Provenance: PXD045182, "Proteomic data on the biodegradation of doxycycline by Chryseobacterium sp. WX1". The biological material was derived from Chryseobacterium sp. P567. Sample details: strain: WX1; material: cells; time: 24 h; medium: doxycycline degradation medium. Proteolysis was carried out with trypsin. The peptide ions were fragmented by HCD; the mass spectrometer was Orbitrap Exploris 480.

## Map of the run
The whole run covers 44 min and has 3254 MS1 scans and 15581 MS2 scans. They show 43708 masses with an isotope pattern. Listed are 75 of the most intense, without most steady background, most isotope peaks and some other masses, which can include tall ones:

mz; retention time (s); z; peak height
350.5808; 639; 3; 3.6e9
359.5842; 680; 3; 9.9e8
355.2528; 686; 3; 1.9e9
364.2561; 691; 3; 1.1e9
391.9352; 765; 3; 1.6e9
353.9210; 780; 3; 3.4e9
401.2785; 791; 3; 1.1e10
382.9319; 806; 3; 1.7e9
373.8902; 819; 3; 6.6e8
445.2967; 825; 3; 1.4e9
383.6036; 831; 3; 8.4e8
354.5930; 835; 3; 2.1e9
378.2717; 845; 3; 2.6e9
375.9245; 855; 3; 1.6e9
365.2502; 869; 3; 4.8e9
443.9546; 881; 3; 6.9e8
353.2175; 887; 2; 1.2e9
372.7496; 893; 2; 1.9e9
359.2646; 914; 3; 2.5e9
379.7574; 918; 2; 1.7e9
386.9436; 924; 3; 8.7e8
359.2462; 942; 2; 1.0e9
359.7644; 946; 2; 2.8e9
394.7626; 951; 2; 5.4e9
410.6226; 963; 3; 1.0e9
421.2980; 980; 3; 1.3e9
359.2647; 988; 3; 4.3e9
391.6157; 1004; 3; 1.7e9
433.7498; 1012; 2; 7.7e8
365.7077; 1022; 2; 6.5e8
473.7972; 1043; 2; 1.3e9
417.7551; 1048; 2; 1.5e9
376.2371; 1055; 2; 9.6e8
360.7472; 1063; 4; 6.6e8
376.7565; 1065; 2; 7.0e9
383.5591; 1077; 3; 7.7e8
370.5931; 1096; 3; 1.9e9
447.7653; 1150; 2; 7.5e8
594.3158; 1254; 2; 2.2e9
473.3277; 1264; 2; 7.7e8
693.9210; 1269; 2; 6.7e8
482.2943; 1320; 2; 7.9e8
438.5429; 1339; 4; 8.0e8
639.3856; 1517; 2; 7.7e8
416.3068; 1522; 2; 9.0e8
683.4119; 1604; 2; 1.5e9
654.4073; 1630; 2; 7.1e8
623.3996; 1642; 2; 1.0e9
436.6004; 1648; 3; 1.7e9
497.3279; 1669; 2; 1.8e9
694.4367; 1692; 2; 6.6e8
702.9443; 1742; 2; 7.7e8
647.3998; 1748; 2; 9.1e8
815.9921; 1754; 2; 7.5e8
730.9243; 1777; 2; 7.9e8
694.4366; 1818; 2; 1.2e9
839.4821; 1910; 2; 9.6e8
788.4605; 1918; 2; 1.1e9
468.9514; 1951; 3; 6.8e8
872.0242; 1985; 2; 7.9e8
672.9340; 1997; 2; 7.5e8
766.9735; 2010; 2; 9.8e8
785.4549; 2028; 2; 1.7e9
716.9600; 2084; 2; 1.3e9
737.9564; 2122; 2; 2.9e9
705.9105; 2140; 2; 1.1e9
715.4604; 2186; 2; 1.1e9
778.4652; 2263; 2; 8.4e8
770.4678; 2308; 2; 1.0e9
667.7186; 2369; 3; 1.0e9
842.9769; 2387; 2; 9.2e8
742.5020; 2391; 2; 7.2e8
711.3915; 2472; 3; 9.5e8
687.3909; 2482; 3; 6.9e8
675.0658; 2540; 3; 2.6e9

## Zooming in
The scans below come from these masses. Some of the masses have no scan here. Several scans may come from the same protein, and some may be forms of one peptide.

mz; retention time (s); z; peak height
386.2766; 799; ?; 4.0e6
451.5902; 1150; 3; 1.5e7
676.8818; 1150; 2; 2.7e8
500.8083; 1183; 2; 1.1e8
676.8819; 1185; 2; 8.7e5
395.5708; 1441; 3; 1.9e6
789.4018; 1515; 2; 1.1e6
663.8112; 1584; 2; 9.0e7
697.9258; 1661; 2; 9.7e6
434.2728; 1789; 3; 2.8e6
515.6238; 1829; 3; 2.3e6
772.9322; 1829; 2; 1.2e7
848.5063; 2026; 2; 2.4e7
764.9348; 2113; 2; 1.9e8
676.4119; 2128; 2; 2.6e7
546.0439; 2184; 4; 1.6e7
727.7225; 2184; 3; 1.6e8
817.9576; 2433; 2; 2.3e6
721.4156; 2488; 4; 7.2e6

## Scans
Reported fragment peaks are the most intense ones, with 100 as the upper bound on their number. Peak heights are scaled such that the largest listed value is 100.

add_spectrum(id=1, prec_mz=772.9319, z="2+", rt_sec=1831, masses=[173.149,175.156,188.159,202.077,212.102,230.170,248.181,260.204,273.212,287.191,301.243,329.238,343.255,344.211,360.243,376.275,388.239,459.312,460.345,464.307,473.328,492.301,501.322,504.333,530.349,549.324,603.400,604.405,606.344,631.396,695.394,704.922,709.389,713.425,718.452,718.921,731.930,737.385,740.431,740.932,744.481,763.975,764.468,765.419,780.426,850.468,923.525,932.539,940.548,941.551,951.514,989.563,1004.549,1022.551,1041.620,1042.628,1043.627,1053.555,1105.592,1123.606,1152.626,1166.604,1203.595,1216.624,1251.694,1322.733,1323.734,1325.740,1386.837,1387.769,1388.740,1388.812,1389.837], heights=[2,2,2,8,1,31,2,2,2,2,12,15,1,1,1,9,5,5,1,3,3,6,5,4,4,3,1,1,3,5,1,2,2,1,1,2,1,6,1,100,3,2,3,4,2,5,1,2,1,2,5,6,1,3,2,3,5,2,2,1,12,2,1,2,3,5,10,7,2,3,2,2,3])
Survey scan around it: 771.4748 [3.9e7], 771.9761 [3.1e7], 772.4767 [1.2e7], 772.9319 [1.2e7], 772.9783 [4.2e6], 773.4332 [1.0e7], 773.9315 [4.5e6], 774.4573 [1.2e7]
Assignment: [TMT6plex]-VYGGMLTAM[Oxidation]K[TMT6plex]
Match probability: 0.99
Assigned peaks: 230.170 = whole tag | 301.243 = a1+ | 329.238 = b1+ | 376.275 = y1+ | 459.312 = y2-CH4SO+ | 464.307 = a2+ | 492.301 = b2+ | 530.349 = y3-CH4SO+ | 549.324 = b3+ | 606.344 = b4+ | 631.396 = y4-CH4SO+ | 695.394 = y4+ | 709.389 = a5+ | 737.385 = b5+ | 740.932 = precursor-CH4SO++ | 744.481 = y5-CH4SO+ | 850.468 = b6+ | 923.525 = a7+ | 932.539 = y7-CH4SO+ | 951.514 = b7+ | 989.563 = y8-CH4SO+ | 1004.549 = b8-H2O+ | 1022.551 = b8+ | 1053.555 = y8+ | 1105.592 = b9-CH4SO+ | 1152.626 = y9-CH4SO+ | 1216.624 = y9+

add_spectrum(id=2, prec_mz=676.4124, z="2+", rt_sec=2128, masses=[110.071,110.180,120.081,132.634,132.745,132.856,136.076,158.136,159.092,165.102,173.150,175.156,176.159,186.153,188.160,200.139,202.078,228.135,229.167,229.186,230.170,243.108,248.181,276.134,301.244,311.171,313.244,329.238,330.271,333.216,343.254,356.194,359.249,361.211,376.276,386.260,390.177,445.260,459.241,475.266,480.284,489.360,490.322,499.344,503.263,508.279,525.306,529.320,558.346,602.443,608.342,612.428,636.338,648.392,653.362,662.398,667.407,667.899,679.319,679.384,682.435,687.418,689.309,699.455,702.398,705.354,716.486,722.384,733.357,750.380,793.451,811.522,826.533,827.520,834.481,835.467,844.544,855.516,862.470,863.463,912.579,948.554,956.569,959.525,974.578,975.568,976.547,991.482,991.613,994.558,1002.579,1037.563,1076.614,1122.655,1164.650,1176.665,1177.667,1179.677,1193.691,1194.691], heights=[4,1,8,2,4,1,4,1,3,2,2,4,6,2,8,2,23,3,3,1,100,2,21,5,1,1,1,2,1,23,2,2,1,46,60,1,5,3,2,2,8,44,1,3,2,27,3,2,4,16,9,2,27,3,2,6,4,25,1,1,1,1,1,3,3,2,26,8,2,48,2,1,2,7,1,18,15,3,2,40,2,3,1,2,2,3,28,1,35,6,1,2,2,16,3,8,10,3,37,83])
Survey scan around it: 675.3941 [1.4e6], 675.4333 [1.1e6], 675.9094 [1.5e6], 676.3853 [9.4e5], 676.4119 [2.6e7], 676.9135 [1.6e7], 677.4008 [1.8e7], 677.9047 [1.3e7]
Assignment: [TMT6plex]-MFQNIIK[TMT6plex]
Match probability: 0.99
Assigned peaks: 120.081 = imm F | 200.139 = internal-NI-CO | 228.135 = internal-NI | 230.170 = whole tag | 243.108 = internal-QN | 276.134 = internal-FQ | 333.216 = a1+ | 356.194 = internal-QNI | 359.249 = y1-NH3+ | 361.211 = b1+ | 376.276 = y1+ | 390.177 = internal-FQN | 480.284 = a2+ | 489.360 = y2+ | 503.263 = internal-FQNI | 508.279 = b2+ | 602.443 = y3+ | 608.342 = a3+ | 636.338 = b3+ | 667.407 = precursor-H2O++ | 667.899 = precursor-NH3++ | 699.455 = y4-NH3+ | 716.486 = y4+ | 722.384 = a4+ | 733.357 = b4-NH3+ | 750.380 = b4+ | 827.520 = y5-NH3+ | 835.467 = a5+ | 844.544 = y5+ | 863.463 = b5+ | 948.554 = a6+ | 959.525 = b6-NH3+ | 974.578 = y6-NH3+ | 976.547 = b6+ | 991.613 = y6+

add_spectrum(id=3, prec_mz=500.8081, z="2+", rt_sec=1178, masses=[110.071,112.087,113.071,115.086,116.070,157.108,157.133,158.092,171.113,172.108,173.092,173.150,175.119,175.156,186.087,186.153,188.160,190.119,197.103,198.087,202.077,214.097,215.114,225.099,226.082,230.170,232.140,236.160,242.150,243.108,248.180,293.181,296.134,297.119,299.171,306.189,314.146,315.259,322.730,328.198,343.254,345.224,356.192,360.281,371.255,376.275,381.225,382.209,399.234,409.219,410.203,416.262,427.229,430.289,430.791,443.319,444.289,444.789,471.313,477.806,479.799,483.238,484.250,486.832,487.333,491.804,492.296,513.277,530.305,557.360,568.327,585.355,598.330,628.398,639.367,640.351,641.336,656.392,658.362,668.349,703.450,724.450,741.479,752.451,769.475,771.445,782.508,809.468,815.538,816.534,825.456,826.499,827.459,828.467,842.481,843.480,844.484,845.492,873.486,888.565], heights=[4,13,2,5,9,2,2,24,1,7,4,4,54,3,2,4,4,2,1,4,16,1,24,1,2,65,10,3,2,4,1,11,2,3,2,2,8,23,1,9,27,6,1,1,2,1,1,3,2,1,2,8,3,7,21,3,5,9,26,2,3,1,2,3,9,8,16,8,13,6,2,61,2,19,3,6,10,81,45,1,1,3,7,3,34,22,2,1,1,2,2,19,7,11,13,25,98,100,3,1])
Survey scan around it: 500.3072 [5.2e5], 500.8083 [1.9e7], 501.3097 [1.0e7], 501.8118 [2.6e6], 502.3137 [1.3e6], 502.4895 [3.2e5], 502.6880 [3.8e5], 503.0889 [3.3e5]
Assignment: [TMT6plex]-IQNALGR
Match probability: 0.99
Assigned peaks: 112.087 = imm R-NH3 | 157.108 = y1-H2O+ | 158.092 = y1-NH3+ | 171.113 = internal-LG | 175.119 = y1+ | 186.087 = internal-NA | 215.114 = y2-NH3+ | 230.170 = whole tag | 232.140 = y2+ | 242.150 = internal-ALG | 243.108 = internal-QN | 299.171 = internal-NAL | 314.146 = internal-QNA | 315.259 = a1+ | 328.198 = y3-NH3+ | 343.254 = b1+ | 345.224 = y3+ | 356.192 = internal-NALG | 399.234 = y4-NH3+ | 416.262 = y4+ | 427.229 = internal-QNAL | 443.319 = a2+ | 471.313 = b2+ | 491.804 = precursor-H2O++ | 492.296 = precursor-NH3++ | 513.277 = y5-NH3+ | 530.305 = y5+ | 557.360 = a3+ | 568.327 = b3-NH3+ | 585.355 = b3+ | 628.398 = a4+ | 639.367 = b4-NH3+ | 641.336 = y6-NH3+ | 656.392 = b4+ | 658.362 = y6+ | 741.479 = a5+ | 752.451 = b5-NH3+ | 769.475 = b5+ | 809.468 = b6-NH3+ | 826.499 = b6+

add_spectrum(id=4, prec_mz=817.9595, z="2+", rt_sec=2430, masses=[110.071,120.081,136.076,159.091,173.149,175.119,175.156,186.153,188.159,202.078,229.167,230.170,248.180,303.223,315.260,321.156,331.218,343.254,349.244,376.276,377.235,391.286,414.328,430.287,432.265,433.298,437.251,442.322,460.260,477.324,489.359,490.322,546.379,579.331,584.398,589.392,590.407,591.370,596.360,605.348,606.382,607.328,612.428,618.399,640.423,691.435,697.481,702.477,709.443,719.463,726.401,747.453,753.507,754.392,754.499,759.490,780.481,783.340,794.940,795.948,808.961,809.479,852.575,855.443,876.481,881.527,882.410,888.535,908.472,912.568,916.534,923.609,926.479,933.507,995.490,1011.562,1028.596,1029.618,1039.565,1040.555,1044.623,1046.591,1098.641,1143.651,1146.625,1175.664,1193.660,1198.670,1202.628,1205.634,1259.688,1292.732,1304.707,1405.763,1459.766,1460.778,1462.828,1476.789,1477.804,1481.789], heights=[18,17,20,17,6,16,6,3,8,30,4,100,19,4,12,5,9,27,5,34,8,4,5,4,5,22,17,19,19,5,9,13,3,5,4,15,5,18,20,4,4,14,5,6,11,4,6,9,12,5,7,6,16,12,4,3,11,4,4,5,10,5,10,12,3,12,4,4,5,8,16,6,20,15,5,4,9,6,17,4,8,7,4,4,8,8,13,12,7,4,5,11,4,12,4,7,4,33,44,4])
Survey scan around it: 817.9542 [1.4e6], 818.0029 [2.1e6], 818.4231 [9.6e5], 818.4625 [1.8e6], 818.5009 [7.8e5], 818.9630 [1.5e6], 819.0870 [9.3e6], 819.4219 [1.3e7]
Assignment: [TMT6plex]-TEFFTALYGK[TMT6plex]
Match probability: 0.99
Assigned peaks: 120.081 = imm F | 136.076 = imm Y | 230.170 = whole tag | 303.223 = a1+ | 331.218 = b1+ | 376.276 = y1+ | 432.265 = a2+ | 433.298 = y2+ | 460.260 = b2+ | 579.331 = a3+ | 596.360 = y3+ | 607.328 = b3+ | 691.435 = y4-H2O+ | 709.443 = y4+ | 726.401 = a4+ | 754.392 = b4+ | 780.481 = y5+ | 808.961 = precursor-H2O++ | 855.443 = b5+ | 881.527 = y6+ | 908.472 = b6-H2O+ | 926.479 = b6+ | 1011.562 = y7-NH3+ | 1028.596 = y7+ | 1039.565 = b7+ | 1175.664 = y8+ | 1202.628 = b8+ | 1304.707 = y9+

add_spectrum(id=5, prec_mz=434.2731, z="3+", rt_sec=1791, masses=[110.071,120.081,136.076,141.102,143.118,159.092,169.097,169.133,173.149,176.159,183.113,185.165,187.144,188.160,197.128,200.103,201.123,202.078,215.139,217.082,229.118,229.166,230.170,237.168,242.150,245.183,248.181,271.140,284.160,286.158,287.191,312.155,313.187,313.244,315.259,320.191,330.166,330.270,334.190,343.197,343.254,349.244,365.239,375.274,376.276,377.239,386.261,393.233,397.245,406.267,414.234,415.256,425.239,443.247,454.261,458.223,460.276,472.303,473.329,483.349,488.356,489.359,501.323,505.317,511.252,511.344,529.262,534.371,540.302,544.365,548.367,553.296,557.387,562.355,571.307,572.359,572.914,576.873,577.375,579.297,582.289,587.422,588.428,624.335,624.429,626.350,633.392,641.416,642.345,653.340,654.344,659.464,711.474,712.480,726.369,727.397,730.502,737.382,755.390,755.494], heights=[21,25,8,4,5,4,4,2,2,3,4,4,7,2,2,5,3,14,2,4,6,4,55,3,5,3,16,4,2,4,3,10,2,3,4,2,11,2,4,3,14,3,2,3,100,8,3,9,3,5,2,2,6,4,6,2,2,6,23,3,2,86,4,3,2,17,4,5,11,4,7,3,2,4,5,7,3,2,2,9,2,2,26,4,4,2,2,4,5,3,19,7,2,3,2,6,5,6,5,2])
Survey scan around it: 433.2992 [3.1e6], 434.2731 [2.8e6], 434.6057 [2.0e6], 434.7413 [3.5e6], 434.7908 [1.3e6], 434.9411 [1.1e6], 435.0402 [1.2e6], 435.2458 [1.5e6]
Assignment: LDTIQAAVLK[TMT6plex]
Match probability: 0.99
Assigned peaks: 201.123 = a2+ | 229.118 = b2+ | 230.170 = whole tag | 242.150 = internal-AAV | 245.183 = y2++ | 271.140 = internal-QAA | 312.155 = b3-H2O+ | 313.187 = internal-IQA | 330.166 = b3+ | 343.197 = internal-TIQ | 376.276 = y1+ | 414.234 = internal-TIQA | 415.256 = a4+ | 425.239 = b4-H2O+ | 443.247 = b4+ | 458.223 = internal-DTIQ | 489.359 = y2+ | 553.296 = b5-H2O+ | 571.307 = b5+ | 588.428 = y3+ | 624.335 = b6-H2O+ | 642.345 = b6+ | 659.464 = y4+ | 730.502 = y5+

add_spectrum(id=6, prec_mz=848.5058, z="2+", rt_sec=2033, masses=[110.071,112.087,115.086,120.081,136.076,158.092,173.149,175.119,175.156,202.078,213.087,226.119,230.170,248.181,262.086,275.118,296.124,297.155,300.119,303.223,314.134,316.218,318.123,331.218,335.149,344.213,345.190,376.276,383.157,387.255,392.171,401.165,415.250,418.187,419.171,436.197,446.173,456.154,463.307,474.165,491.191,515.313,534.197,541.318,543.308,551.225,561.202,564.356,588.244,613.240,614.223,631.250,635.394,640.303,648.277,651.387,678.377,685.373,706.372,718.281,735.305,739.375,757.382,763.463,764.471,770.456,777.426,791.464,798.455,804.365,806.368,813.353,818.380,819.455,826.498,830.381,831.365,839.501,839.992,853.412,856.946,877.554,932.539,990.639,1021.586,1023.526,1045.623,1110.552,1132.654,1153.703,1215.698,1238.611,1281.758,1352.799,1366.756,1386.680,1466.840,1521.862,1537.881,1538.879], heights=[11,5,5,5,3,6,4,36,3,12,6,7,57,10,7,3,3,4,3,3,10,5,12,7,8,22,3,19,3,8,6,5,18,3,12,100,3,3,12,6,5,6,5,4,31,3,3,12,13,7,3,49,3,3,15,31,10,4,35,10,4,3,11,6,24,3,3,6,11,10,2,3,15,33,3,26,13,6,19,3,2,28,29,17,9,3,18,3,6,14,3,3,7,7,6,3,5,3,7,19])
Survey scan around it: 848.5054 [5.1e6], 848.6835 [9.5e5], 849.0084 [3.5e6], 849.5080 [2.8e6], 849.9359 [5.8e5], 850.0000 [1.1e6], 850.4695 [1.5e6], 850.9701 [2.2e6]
Assignment: [TMT6plex]-NAQYILLSTSK[TMT6plex]
Match probability: 0.99
Assigned peaks: 136.076 = imm Y | 230.170 = whole tag | 316.218 = a1+ | 344.213 = b1+ | 376.276 = y1+ | 387.255 = a2+ | 415.250 = b2+ | 463.307 = y2+ | 515.313 = a3+ | 543.308 = b3+ | 564.356 = y3+ | 651.387 = y4+ | 678.377 = a4+ | 706.372 = b4+ | 764.471 = y5+ | 791.464 = a5+ | 819.455 = b5+ | 839.501 = precursor-H2O++ | 839.992 = precursor-NH3++ | 877.554 = y6+ | 932.539 = b6+ | 990.639 = y7+ | 1045.623 = b7+ | 1132.654 = b8+ | 1153.703 = y8+ | 1215.698 = b9-H2O+ | 1281.758 = y9+ | 1352.799 = y10+

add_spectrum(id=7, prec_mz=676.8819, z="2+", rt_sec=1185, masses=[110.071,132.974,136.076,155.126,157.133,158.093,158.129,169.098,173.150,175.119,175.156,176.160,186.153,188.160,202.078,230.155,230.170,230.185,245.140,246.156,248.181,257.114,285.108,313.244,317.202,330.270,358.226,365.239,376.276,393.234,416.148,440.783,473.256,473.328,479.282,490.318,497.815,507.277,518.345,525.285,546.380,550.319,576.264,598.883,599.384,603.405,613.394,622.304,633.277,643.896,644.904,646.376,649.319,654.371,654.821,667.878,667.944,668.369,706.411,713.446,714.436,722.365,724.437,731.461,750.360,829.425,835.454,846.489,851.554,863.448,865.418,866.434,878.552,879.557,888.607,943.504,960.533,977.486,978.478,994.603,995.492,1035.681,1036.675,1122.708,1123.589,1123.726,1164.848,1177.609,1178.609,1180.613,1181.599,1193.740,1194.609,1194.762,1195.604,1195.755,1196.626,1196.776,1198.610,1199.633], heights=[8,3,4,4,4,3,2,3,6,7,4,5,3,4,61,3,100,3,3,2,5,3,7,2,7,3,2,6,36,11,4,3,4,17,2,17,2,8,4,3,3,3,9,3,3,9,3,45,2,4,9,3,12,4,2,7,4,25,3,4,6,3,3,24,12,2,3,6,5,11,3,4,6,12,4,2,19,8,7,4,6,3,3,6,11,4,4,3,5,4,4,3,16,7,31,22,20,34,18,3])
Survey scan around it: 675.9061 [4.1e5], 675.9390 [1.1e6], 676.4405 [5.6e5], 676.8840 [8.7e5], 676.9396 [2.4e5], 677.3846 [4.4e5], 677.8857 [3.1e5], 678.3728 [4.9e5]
Assignment: [TMT6plex]-YNDQLNK[TMT6plex]
Match probability: 0.99
Assigned peaks: 136.076 = imm Y | 230.170 = whole tag | 365.239 = a1+ | 376.276 = y1+ | 393.234 = b1+ | 479.282 = a2+ | 490.318 = y2+ | 507.277 = b2+ | 603.405 = y3+ | 622.304 = b3+ | 667.878 = precursor-H2O++ | 668.369 = precursor-NH3++ | 713.446 = y4-H2O+ | 714.436 = y4-NH3+ | 722.365 = a4+ | 731.461 = y4+ | 750.360 = b4+ | 835.454 = a5+ | 846.489 = y5+ | 863.448 = b5+ | 943.504 = y6-NH3+ | 960.533 = y6+ | 977.486 = b6+

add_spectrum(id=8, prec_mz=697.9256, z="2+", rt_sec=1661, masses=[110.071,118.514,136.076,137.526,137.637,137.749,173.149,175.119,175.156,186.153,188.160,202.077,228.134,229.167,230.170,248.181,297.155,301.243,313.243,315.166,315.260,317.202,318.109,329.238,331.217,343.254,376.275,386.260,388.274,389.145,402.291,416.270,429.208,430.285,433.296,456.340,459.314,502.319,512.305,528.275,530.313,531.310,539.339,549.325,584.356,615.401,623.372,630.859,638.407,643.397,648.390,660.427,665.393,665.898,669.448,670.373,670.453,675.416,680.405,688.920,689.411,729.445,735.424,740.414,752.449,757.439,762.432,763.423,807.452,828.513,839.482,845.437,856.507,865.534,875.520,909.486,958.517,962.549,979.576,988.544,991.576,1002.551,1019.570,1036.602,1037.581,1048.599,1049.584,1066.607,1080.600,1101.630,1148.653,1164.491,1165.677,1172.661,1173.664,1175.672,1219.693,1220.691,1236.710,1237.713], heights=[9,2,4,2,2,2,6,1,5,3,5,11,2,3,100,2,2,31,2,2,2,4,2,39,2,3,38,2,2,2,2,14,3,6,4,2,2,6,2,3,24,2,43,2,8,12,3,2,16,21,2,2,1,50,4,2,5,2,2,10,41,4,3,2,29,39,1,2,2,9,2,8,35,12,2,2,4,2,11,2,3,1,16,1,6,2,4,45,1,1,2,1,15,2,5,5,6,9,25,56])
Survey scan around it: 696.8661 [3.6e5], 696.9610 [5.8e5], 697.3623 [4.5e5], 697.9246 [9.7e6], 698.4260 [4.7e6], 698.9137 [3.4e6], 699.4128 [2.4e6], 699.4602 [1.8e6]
Assignment: [TMT6plex]-VSNLNVYK[TMT6plex]
Match probability: 0.99
Assigned peaks: 136.076 = imm Y | 228.134 = internal-NL | 230.170 = whole tag | 297.155 = internal-SNL-H2O | 301.243 = a1+ | 315.166 = internal-SNL | 329.238 = b1+ | 376.275 = y1+ | 388.274 = a2+ | 416.270 = b2+ | 429.208 = internal-SNLN | 502.319 = a3+ | 512.305 = b3-H2O+ | 530.313 = b3+ | 539.339 = y2+ | 615.401 = a4+ | 638.407 = y3+ | 643.397 = b4+ | 688.920 = precursor-H2O++ | 689.411 = precursor-NH3++ | 729.445 = a5+ | 735.424 = y4-NH3+ | 740.414 = b5-NH3+ | 752.449 = y4+ | 757.439 = b5+ | 828.513 = a6+ | 839.482 = b6-NH3+ | 856.507 = b6+ | 865.534 = y5+ | 962.549 = y6-NH3+ | 979.576 = y6+ | 991.576 = a7+ | 1002.551 = b7-NH3+ | 1019.570 = b7+ | 1048.599 = y7-H2O+ | 1049.584 = y7-NH3+ | 1066.607 = y7+

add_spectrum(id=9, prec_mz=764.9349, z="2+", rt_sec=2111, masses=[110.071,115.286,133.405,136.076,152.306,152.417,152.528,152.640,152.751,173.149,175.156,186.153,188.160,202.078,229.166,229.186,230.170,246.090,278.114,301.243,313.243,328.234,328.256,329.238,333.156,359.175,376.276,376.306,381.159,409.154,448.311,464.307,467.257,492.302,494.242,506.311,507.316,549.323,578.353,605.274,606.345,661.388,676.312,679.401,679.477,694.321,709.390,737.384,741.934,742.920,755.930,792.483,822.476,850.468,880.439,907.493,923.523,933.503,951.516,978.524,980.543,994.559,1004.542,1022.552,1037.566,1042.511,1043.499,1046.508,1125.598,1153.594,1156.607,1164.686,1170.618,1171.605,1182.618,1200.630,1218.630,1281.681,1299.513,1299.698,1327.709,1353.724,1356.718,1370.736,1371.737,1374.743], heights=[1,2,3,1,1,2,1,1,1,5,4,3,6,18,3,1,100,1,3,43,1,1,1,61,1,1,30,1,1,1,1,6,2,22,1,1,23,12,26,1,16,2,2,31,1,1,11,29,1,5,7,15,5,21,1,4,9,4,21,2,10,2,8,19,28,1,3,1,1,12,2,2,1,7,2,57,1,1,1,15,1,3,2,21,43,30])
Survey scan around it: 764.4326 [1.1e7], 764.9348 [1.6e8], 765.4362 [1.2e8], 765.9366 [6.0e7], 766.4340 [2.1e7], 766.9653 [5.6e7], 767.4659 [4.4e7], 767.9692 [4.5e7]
Against scan 1, this peptide measures about 15.99 Da lighter. Shared peaks include scan 1's b2+, b3+, b4+, b5+, b6+, b7+, b8+ and y1+. Moved by the same mass: scan 1's y4+ to 679.401, y8+ to 1037.566, y9+ to 1200.630.
Assignment: [TMT6plex]-VYGGMLTAMK[TMT6plex]
Match probability: 0.99
Assigned peaks: 136.076 = imm Y | 230.170 = whole tag | 246.090 = internal-GGM | 278.114 = internal-YGG | 301.243 = a1+ | 329.238 = b1+ | 359.175 = internal-GGML | 376.276 = y1+ | 409.154 = internal-YGGM | 464.307 = a2+ | 492.302 = b2+ | 507.316 = y2+ | 549.323 = b3+ | 578.353 = y3+ | 606.345 = b4+ | 661.388 = y4-H2O+ | 679.401 = y4+ | 709.390 = a5+ | 737.384 = b5+ | 755.930 = precursor-H2O++ | 792.483 = y5+ | 822.476 = a6+ | 850.468 = b6+ | 923.523 = y6+ | 933.503 = b7-H2O+ | 951.516 = b7+ | 980.543 = y7+ | 994.559 = a8+ | 1004.542 = b8-H2O+ | 1022.552 = b8+ | 1037.566 = y8+ | 1125.598 = a9+ | 1153.594 = b9+ | 1182.618 = y9-H2O+ | 1200.630 = y9+

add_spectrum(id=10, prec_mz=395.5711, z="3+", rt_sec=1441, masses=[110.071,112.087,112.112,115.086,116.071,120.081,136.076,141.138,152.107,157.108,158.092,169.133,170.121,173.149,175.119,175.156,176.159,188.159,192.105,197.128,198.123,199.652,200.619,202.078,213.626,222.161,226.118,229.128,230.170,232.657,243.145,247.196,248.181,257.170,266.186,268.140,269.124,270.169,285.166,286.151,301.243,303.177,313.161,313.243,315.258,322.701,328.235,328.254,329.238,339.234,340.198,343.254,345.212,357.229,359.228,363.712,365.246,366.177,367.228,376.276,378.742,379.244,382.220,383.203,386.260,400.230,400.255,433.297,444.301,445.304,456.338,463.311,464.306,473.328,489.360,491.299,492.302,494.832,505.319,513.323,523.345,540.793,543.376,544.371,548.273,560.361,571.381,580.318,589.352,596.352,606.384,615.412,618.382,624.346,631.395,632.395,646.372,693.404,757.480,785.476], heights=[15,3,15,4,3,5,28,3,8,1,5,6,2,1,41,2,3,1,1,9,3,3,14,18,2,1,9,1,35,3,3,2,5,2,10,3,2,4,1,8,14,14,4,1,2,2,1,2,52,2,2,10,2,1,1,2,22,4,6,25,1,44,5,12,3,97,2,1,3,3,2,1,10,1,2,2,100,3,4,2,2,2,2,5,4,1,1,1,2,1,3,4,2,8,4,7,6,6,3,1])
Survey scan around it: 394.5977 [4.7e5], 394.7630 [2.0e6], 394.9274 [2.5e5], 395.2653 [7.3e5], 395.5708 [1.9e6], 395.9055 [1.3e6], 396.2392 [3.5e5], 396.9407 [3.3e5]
Assignment: [TMT6plex]-VYPT[Dehydrated]IPQR
Match probability: 0.90
Assigned peaks: 112.087 = imm R-NH3 | 136.076 = imm Y | 157.108 = y1-H2O+ | 158.092 = y1-NH3+ | 169.133 = internal-T[Dehydrated]I-CO | 175.119 = y1+ | 192.105 = y3-NH3++ | 197.128 = internal-T[Dehydrated]I | 198.123 = internal-PQ-CO | 200.619 = y3++ | 226.118 = internal-PQ | 230.170 = whole tag | 285.166 = y2-H2O+ | 286.151 = y2-NH3+ | 301.243 = a1+ | 303.177 = y2+ | 329.238 = b1+ | 382.220 = y3-H2O+ | 383.203 = y3-NH3+ | 400.230 = y3+ | 464.306 = a2+ | 492.302 = b2+ | 589.352 = b3+ | 596.352 = y5+ | 693.404 = y6+ | 757.480 = a5+ | 785.476 = b5+

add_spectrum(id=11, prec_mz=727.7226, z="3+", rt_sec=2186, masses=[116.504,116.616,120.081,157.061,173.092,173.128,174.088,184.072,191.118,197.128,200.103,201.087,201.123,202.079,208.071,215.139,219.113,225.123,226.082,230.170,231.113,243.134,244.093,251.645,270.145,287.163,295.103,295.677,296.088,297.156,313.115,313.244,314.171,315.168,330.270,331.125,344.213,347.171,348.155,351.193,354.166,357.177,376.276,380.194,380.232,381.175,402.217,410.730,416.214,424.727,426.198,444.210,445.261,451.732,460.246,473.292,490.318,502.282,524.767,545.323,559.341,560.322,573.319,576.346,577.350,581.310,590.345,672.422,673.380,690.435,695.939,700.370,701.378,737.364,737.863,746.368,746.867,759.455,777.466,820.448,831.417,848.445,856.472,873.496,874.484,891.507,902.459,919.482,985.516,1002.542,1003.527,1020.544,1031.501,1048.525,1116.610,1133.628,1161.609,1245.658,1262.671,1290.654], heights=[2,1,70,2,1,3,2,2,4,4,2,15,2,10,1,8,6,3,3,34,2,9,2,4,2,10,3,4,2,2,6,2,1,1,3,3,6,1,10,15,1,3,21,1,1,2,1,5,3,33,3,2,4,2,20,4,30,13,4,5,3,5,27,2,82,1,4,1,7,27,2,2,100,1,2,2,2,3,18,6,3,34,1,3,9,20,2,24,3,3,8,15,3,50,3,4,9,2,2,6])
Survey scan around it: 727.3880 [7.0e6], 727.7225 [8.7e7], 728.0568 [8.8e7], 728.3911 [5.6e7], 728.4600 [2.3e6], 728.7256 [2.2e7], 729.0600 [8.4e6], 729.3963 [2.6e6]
Assignment: [TMT6plex]-NTGAQFAELENSLSNK[TMT6plex]
Match probability: 0.99
Assigned peaks: 120.081 = imm F | 173.092 = internal-AE-CO | 173.128 = internal-SL-CO | 191.118 = internal-FA-CO | 200.103 = internal-AQ | 201.087 = internal-AE | 201.123 = internal-SL | 215.139 = internal-EL-CO | 219.113 = internal-FA | 225.123 = internal-EL-H2O | 226.082 = internal-EN-H2O | 230.170 = whole tag | 243.134 = internal-EL | 244.093 = internal-EN | 297.156 = internal-NSL-H2O | 313.115 = internal-ENS-H2O | 314.171 = internal-AEL | 315.168 = internal-NSL | 331.125 = internal-ENS | 344.213 = b1+ | 347.171 = internal-AQF | 348.155 = internal-FAE | 357.177 = internal-LEN | 376.276 = y1+ | 380.232 = y5-H2O++ | 444.210 = internal-LENS | 445.261 = b2+ | 473.292 = y2-NH3+ | 490.318 = y2+ | 502.282 = b3+ | 545.323 = a4+ | 559.341 = y3-H2O+ | 560.322 = y3-NH3+ | 573.319 = b4+ | 577.350 = y3+ | 672.422 = y4-H2O+ | 673.380 = a5+ | 690.435 = y4+ | 701.378 = b5+ | 759.455 = y5-H2O+ | 777.466 = y5+ | 820.448 = a6+ | 831.417 = b6-NH3+ | 848.445 = b6+ | 873.496 = y6-H2O+ | 874.484 = y6-NH3+ | 891.507 = y6+ | 902.459 = b7-NH3+ | 919.482 = b7+ | 1002.542 = y7-H2O+ | 1003.527 = y7-NH3+ | 1020.544 = y7+ | 1031.501 = b8-NH3+ | 1048.525 = b8+ | 1116.610 = y8-NH3+ | 1133.628 = y8+ | 1161.609 = b9+ | 1245.658 = y9-NH3+ | 1262.671 = y9+ | 1290.654 = b10+

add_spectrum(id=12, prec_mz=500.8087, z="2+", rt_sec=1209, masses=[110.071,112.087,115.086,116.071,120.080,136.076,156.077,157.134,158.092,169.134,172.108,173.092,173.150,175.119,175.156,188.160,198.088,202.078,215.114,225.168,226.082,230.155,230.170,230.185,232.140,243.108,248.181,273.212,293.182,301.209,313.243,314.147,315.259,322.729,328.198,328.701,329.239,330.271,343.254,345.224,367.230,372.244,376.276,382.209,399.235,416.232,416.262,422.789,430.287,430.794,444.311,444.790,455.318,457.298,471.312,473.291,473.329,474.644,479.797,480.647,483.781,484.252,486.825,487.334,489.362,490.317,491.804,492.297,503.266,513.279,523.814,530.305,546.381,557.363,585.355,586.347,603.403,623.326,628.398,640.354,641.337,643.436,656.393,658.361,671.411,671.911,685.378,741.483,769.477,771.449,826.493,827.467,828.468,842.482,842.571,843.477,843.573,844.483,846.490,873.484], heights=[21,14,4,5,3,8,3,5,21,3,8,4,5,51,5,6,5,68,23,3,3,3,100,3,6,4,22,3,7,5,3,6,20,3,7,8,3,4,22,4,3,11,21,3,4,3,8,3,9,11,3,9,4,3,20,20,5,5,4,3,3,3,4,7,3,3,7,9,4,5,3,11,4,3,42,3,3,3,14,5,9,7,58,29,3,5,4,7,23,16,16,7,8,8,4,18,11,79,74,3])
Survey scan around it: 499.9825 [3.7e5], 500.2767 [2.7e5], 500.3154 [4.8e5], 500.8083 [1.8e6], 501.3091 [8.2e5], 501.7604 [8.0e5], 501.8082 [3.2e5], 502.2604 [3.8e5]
The same precursor as scan 3. Recurring here: that scan's b5+, b6+, y1+, y2+, y3+, y4+, y5+ and y6+.
Assignment: [TMT6plex]-IQNALGR
Match probability: 0.99
Assigned peaks: 112.087 = imm R-NH3 | 158.092 = y1-NH3+ | 175.119 = y1+ | 215.114 = y2-NH3+ | 230.170 = whole tag | 232.140 = y2+ | 314.147 = internal-QNA | 315.259 = a1+ | 328.198 = y3-NH3+ | 343.254 = b1+ | 345.224 = y3+ | 399.235 = y4-NH3+ | 416.262 = y4+ | 471.312 = b2+ | 491.804 = precursor-H2O++ | 492.297 = precursor-NH3++ | 513.279 = y5-NH3+ | 530.305 = y5+ | 557.363 = a3+ | 585.355 = b3+ | 628.398 = a4+ | 641.337 = y6-NH3+ | 656.393 = b4+ | 658.361 = y6+ | 741.483 = a5+ | 769.477 = b5+ | 826.493 = b6+

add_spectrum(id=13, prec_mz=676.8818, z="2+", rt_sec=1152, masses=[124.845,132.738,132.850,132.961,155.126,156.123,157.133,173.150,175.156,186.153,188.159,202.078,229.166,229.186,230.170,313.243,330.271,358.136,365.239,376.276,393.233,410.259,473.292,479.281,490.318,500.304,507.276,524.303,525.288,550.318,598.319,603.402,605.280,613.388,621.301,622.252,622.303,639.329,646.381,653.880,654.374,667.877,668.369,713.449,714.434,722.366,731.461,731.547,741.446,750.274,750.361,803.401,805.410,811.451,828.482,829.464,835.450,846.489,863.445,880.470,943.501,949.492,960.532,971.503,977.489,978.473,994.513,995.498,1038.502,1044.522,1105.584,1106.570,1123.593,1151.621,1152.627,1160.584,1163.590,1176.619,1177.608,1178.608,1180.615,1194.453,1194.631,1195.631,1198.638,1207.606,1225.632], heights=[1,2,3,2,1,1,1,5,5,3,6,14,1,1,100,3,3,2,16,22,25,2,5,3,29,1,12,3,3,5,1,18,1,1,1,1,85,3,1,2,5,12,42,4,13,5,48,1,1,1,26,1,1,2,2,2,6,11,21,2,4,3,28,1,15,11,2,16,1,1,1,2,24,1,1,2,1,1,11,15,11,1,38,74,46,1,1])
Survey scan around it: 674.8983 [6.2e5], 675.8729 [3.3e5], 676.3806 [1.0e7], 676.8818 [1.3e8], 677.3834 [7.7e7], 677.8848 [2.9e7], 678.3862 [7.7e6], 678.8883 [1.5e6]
The same precursor as scan 7. The peaks in common include that scan's b5+, b6+, y1+, y2+, y3+, y4+, y5+ and y6+.
Assignment: [TMT6plex]-YNDQLNK[TMT6plex]
Match probability: 0.99
Assigned peaks: 230.170 = whole tag | 358.136 = internal-NDQ | 365.239 = a1+ | 376.276 = y1+ | 393.233 = b1+ | 473.292 = y2-NH3+ | 479.281 = a2+ | 490.318 = y2+ | 507.276 = b2+ | 603.402 = y3+ | 605.280 = b3-NH3+ | 622.303 = b3+ | 667.877 = precursor-H2O++ | 668.369 = precursor-NH3++ | 713.449 = y4-H2O+ | 714.434 = y4-NH3+ | 722.366 = a4+ | 731.461 = y4+ | 750.361 = b4+ | 828.482 = y5-H2O+ | 829.464 = y5-NH3+ | 835.450 = a5+ | 846.489 = y5+ | 863.445 = b5+ | 943.501 = y6-NH3+ | 949.492 = a6+ | 960.532 = y6+ | 977.489 = b6+

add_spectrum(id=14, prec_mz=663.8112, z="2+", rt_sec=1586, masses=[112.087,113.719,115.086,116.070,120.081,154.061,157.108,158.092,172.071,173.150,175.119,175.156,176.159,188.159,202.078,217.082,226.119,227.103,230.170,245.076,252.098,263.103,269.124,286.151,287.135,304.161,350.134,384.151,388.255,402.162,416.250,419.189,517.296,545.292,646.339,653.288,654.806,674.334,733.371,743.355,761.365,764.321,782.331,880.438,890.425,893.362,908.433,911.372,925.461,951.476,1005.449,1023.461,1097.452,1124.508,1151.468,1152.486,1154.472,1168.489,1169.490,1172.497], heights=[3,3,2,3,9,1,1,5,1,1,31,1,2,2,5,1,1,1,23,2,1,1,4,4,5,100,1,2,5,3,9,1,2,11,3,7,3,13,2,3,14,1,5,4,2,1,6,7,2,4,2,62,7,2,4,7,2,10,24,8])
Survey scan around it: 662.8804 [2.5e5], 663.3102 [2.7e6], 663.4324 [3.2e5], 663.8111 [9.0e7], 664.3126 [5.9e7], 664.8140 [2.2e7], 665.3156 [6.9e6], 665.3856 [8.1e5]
Assignment: [TMT6plex]-WEESFDER
Match probability: 0.99
Assigned peaks: 112.087 = imm R-NH3 | 120.081 = imm F | 157.108 = y1-H2O+ | 158.092 = y1-NH3+ | 175.119 = y1+ | 217.082 = internal-ES | 230.170 = whole tag | 245.076 = internal-DE | 263.103 = internal-FD | 286.151 = y2-H2O+ | 287.135 = y2-NH3+ | 304.161 = y2+ | 350.134 = internal-SFD | 388.255 = a1+ | 402.162 = y3-NH3+ | 416.250 = b1+ | 419.189 = y3+ | 517.296 = a2+ | 545.292 = b2+ | 646.339 = a3+ | 653.288 = y5+ | 654.806 = precursor-H2O++ | 674.334 = b3+ | 733.371 = a4+ | 743.355 = b4-H2O+ | 761.365 = b4+ | 764.321 = y6-H2O+ | 782.331 = y6+ | 880.438 = a5+ | 890.425 = b5-H2O+ | 893.362 = y7-H2O+ | 908.433 = b5+ | 911.372 = y7+ | 1005.449 = b6-H2O+ | 1023.461 = b6+

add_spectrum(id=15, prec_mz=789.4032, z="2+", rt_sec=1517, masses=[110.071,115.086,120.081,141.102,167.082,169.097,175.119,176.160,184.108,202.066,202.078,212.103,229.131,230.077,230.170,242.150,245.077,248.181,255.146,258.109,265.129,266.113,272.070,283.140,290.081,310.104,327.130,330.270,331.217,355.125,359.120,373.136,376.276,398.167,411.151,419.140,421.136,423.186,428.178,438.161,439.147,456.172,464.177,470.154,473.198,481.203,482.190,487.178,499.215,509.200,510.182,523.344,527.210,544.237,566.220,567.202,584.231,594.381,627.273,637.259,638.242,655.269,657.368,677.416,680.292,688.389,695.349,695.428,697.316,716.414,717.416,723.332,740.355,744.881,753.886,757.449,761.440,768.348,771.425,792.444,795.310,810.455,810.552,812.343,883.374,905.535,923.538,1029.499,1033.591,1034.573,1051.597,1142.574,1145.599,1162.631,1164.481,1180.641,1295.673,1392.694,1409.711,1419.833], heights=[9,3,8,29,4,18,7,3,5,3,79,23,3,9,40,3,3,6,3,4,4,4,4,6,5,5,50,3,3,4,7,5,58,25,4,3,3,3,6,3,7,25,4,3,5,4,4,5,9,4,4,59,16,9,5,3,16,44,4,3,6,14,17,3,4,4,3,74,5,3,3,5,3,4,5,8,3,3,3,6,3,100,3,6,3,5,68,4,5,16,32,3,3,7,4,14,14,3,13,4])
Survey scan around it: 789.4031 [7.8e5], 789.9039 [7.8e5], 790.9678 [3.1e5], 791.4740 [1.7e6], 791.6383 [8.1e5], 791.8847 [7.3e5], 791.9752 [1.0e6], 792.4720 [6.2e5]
Assignment: APNDEQLDTAFK[TMT6plex]
Match probability: 0.99
Assigned peaks: 120.081 = imm F | 141.102 = a2+ | 169.097 = b2+ | 184.108 = internal-PN-CO | 212.103 = internal-PN | 230.077 = internal-ND | 230.170 = whole tag | 242.150 = internal-QL | 245.077 = internal-DE | 255.146 = a3+ | 258.109 = internal-EQ | 265.129 = b3-H2O+ | 266.113 = b3-NH3+ | 283.140 = b3+ | 327.130 = internal-PND | 355.125 = internal-DEQ-H2O | 359.120 = internal-NDE | 373.136 = internal-DEQ | 376.276 = y1+ | 398.167 = b4+ | 456.172 = internal-PNDE | 487.178 = internal-NDEQ | 499.215 = a5+ | 509.200 = b5-H2O+ | 510.182 = b5-NH3+ | 523.344 = y2+ | 527.210 = b5+ | 584.231 = internal-PNDEQ | 594.381 = y3+ | 627.273 = a6+ | 637.259 = b6-H2O+ | 638.242 = b6-NH3+ | 655.269 = b6+ | 677.416 = y4-H2O+ | 695.428 = y4+ | 697.316 = internal-PNDEQL | 740.355 = a7+ | 744.881 = y11-H2O++ | 753.886 = y11++ | 768.348 = b7+ | 792.444 = y5-H2O+ | 810.455 = y5+ | 883.374 = b8+ | 905.535 = y6-H2O+ | 923.538 = y6+ | 1033.591 = y7-H2O+ | 1034.573 = y7-NH3+ | 1051.597 = y7+ | 1162.631 = y8-H2O+ | 1180.641 = y8+ | 1295.673 = y9+ | 1392.694 = y10-NH3+ | 1409.711 = y10+

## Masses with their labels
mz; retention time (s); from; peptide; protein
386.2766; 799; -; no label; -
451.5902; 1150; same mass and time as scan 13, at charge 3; [TMT6plex]-YNDQLNK[TMT6plex]; gldL
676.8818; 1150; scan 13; [TMT6plex]-YNDQLNK[TMT6plex]; gldL
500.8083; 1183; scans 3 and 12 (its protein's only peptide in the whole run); [TMT6plex]-IQNALGR; Ketoacyl-ACP synthase III (A0A411DMQ1) (rests on one peptide)
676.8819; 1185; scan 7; [TMT6plex]-YNDQLNK[TMT6plex]; gldL
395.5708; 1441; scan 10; [TMT6plex]-VYPT[Dehydrated]IPQR; Crp/Fnr family transcriptional regulator (A0AAD1DV26)
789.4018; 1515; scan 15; APNDEQLDTAFK[TMT6plex]; Transketolase (A0A411DQ28)
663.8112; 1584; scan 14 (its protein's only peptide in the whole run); [TMT6plex]-WEESFDER; surE (rests on one peptide)
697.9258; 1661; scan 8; [TMT6plex]-VSNLNVYK[TMT6plex]; Uncharacterized protein (A0A411DNK6)
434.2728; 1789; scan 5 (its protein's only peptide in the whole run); LDTIQAAVLK[TMT6plex]; DegT/DnrJ/EryC1/StrS family aminotransferase (A0AAD0Z060) (rests on one peptide)
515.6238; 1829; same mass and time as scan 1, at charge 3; [TMT6plex]-VYGGMLTAM[Oxidation]K[TMT6plex]; gldL
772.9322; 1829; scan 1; [TMT6plex]-VYGGMLTAM[Oxidation]K[TMT6plex]; gldL
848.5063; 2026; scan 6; [TMT6plex]-NAQYILLSTSK[TMT6plex]; Uncharacterized protein (A0A411DNK6)
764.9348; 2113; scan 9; [TMT6plex]-VYGGMLTAMK[TMT6plex]; gldL
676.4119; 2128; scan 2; [TMT6plex]-MFQNIIK[TMT6plex]; Crp/Fnr family transcriptional regulator (A0AAD1DV26)
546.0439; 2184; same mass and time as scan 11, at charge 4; [TMT6plex]-NTGAQFAELENSLSNK[TMT6plex]; gldL
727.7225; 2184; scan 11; [TMT6plex]-NTGAQFAELENSLSNK[TMT6plex]; gldL
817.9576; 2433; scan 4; [TMT6plex]-TEFFTALYGK[TMT6plex]; Transketolase (A0A411DQ28)
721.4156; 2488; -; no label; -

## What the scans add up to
- Scans 1, 7, 9, 11 and 13: 3 peptides of Gliding motility protein GldL (gldL, A0A1Z3W8F2, Chryseobacterium indologenes). These scans cover residues 94-109, 154-160 and 220-229 of its 230 residues.
- Scans 2 and 10: 2 peptides of Crp/Fnr family transcriptional regulator (EG352_08065, A0AAD1DV26, Chryseobacterium indologenes). These scans cover residues 1-7 and 158-165 of its 196 residues.
- Scans 4 and 15: 2 peptides of Transketolase (EU348_15280, A0A411DQ28, Chryseobacterium indologenes). These scans cover residues 38-47 and 262-273 of its 283 residues.
- Scans 6 and 8: 2 peptides of Uncharacterized protein (EU348_12465, A0A411DNK6, Chryseobacterium indologenes). These scans cover residues 117-124 and 155-165 of its 193 residues.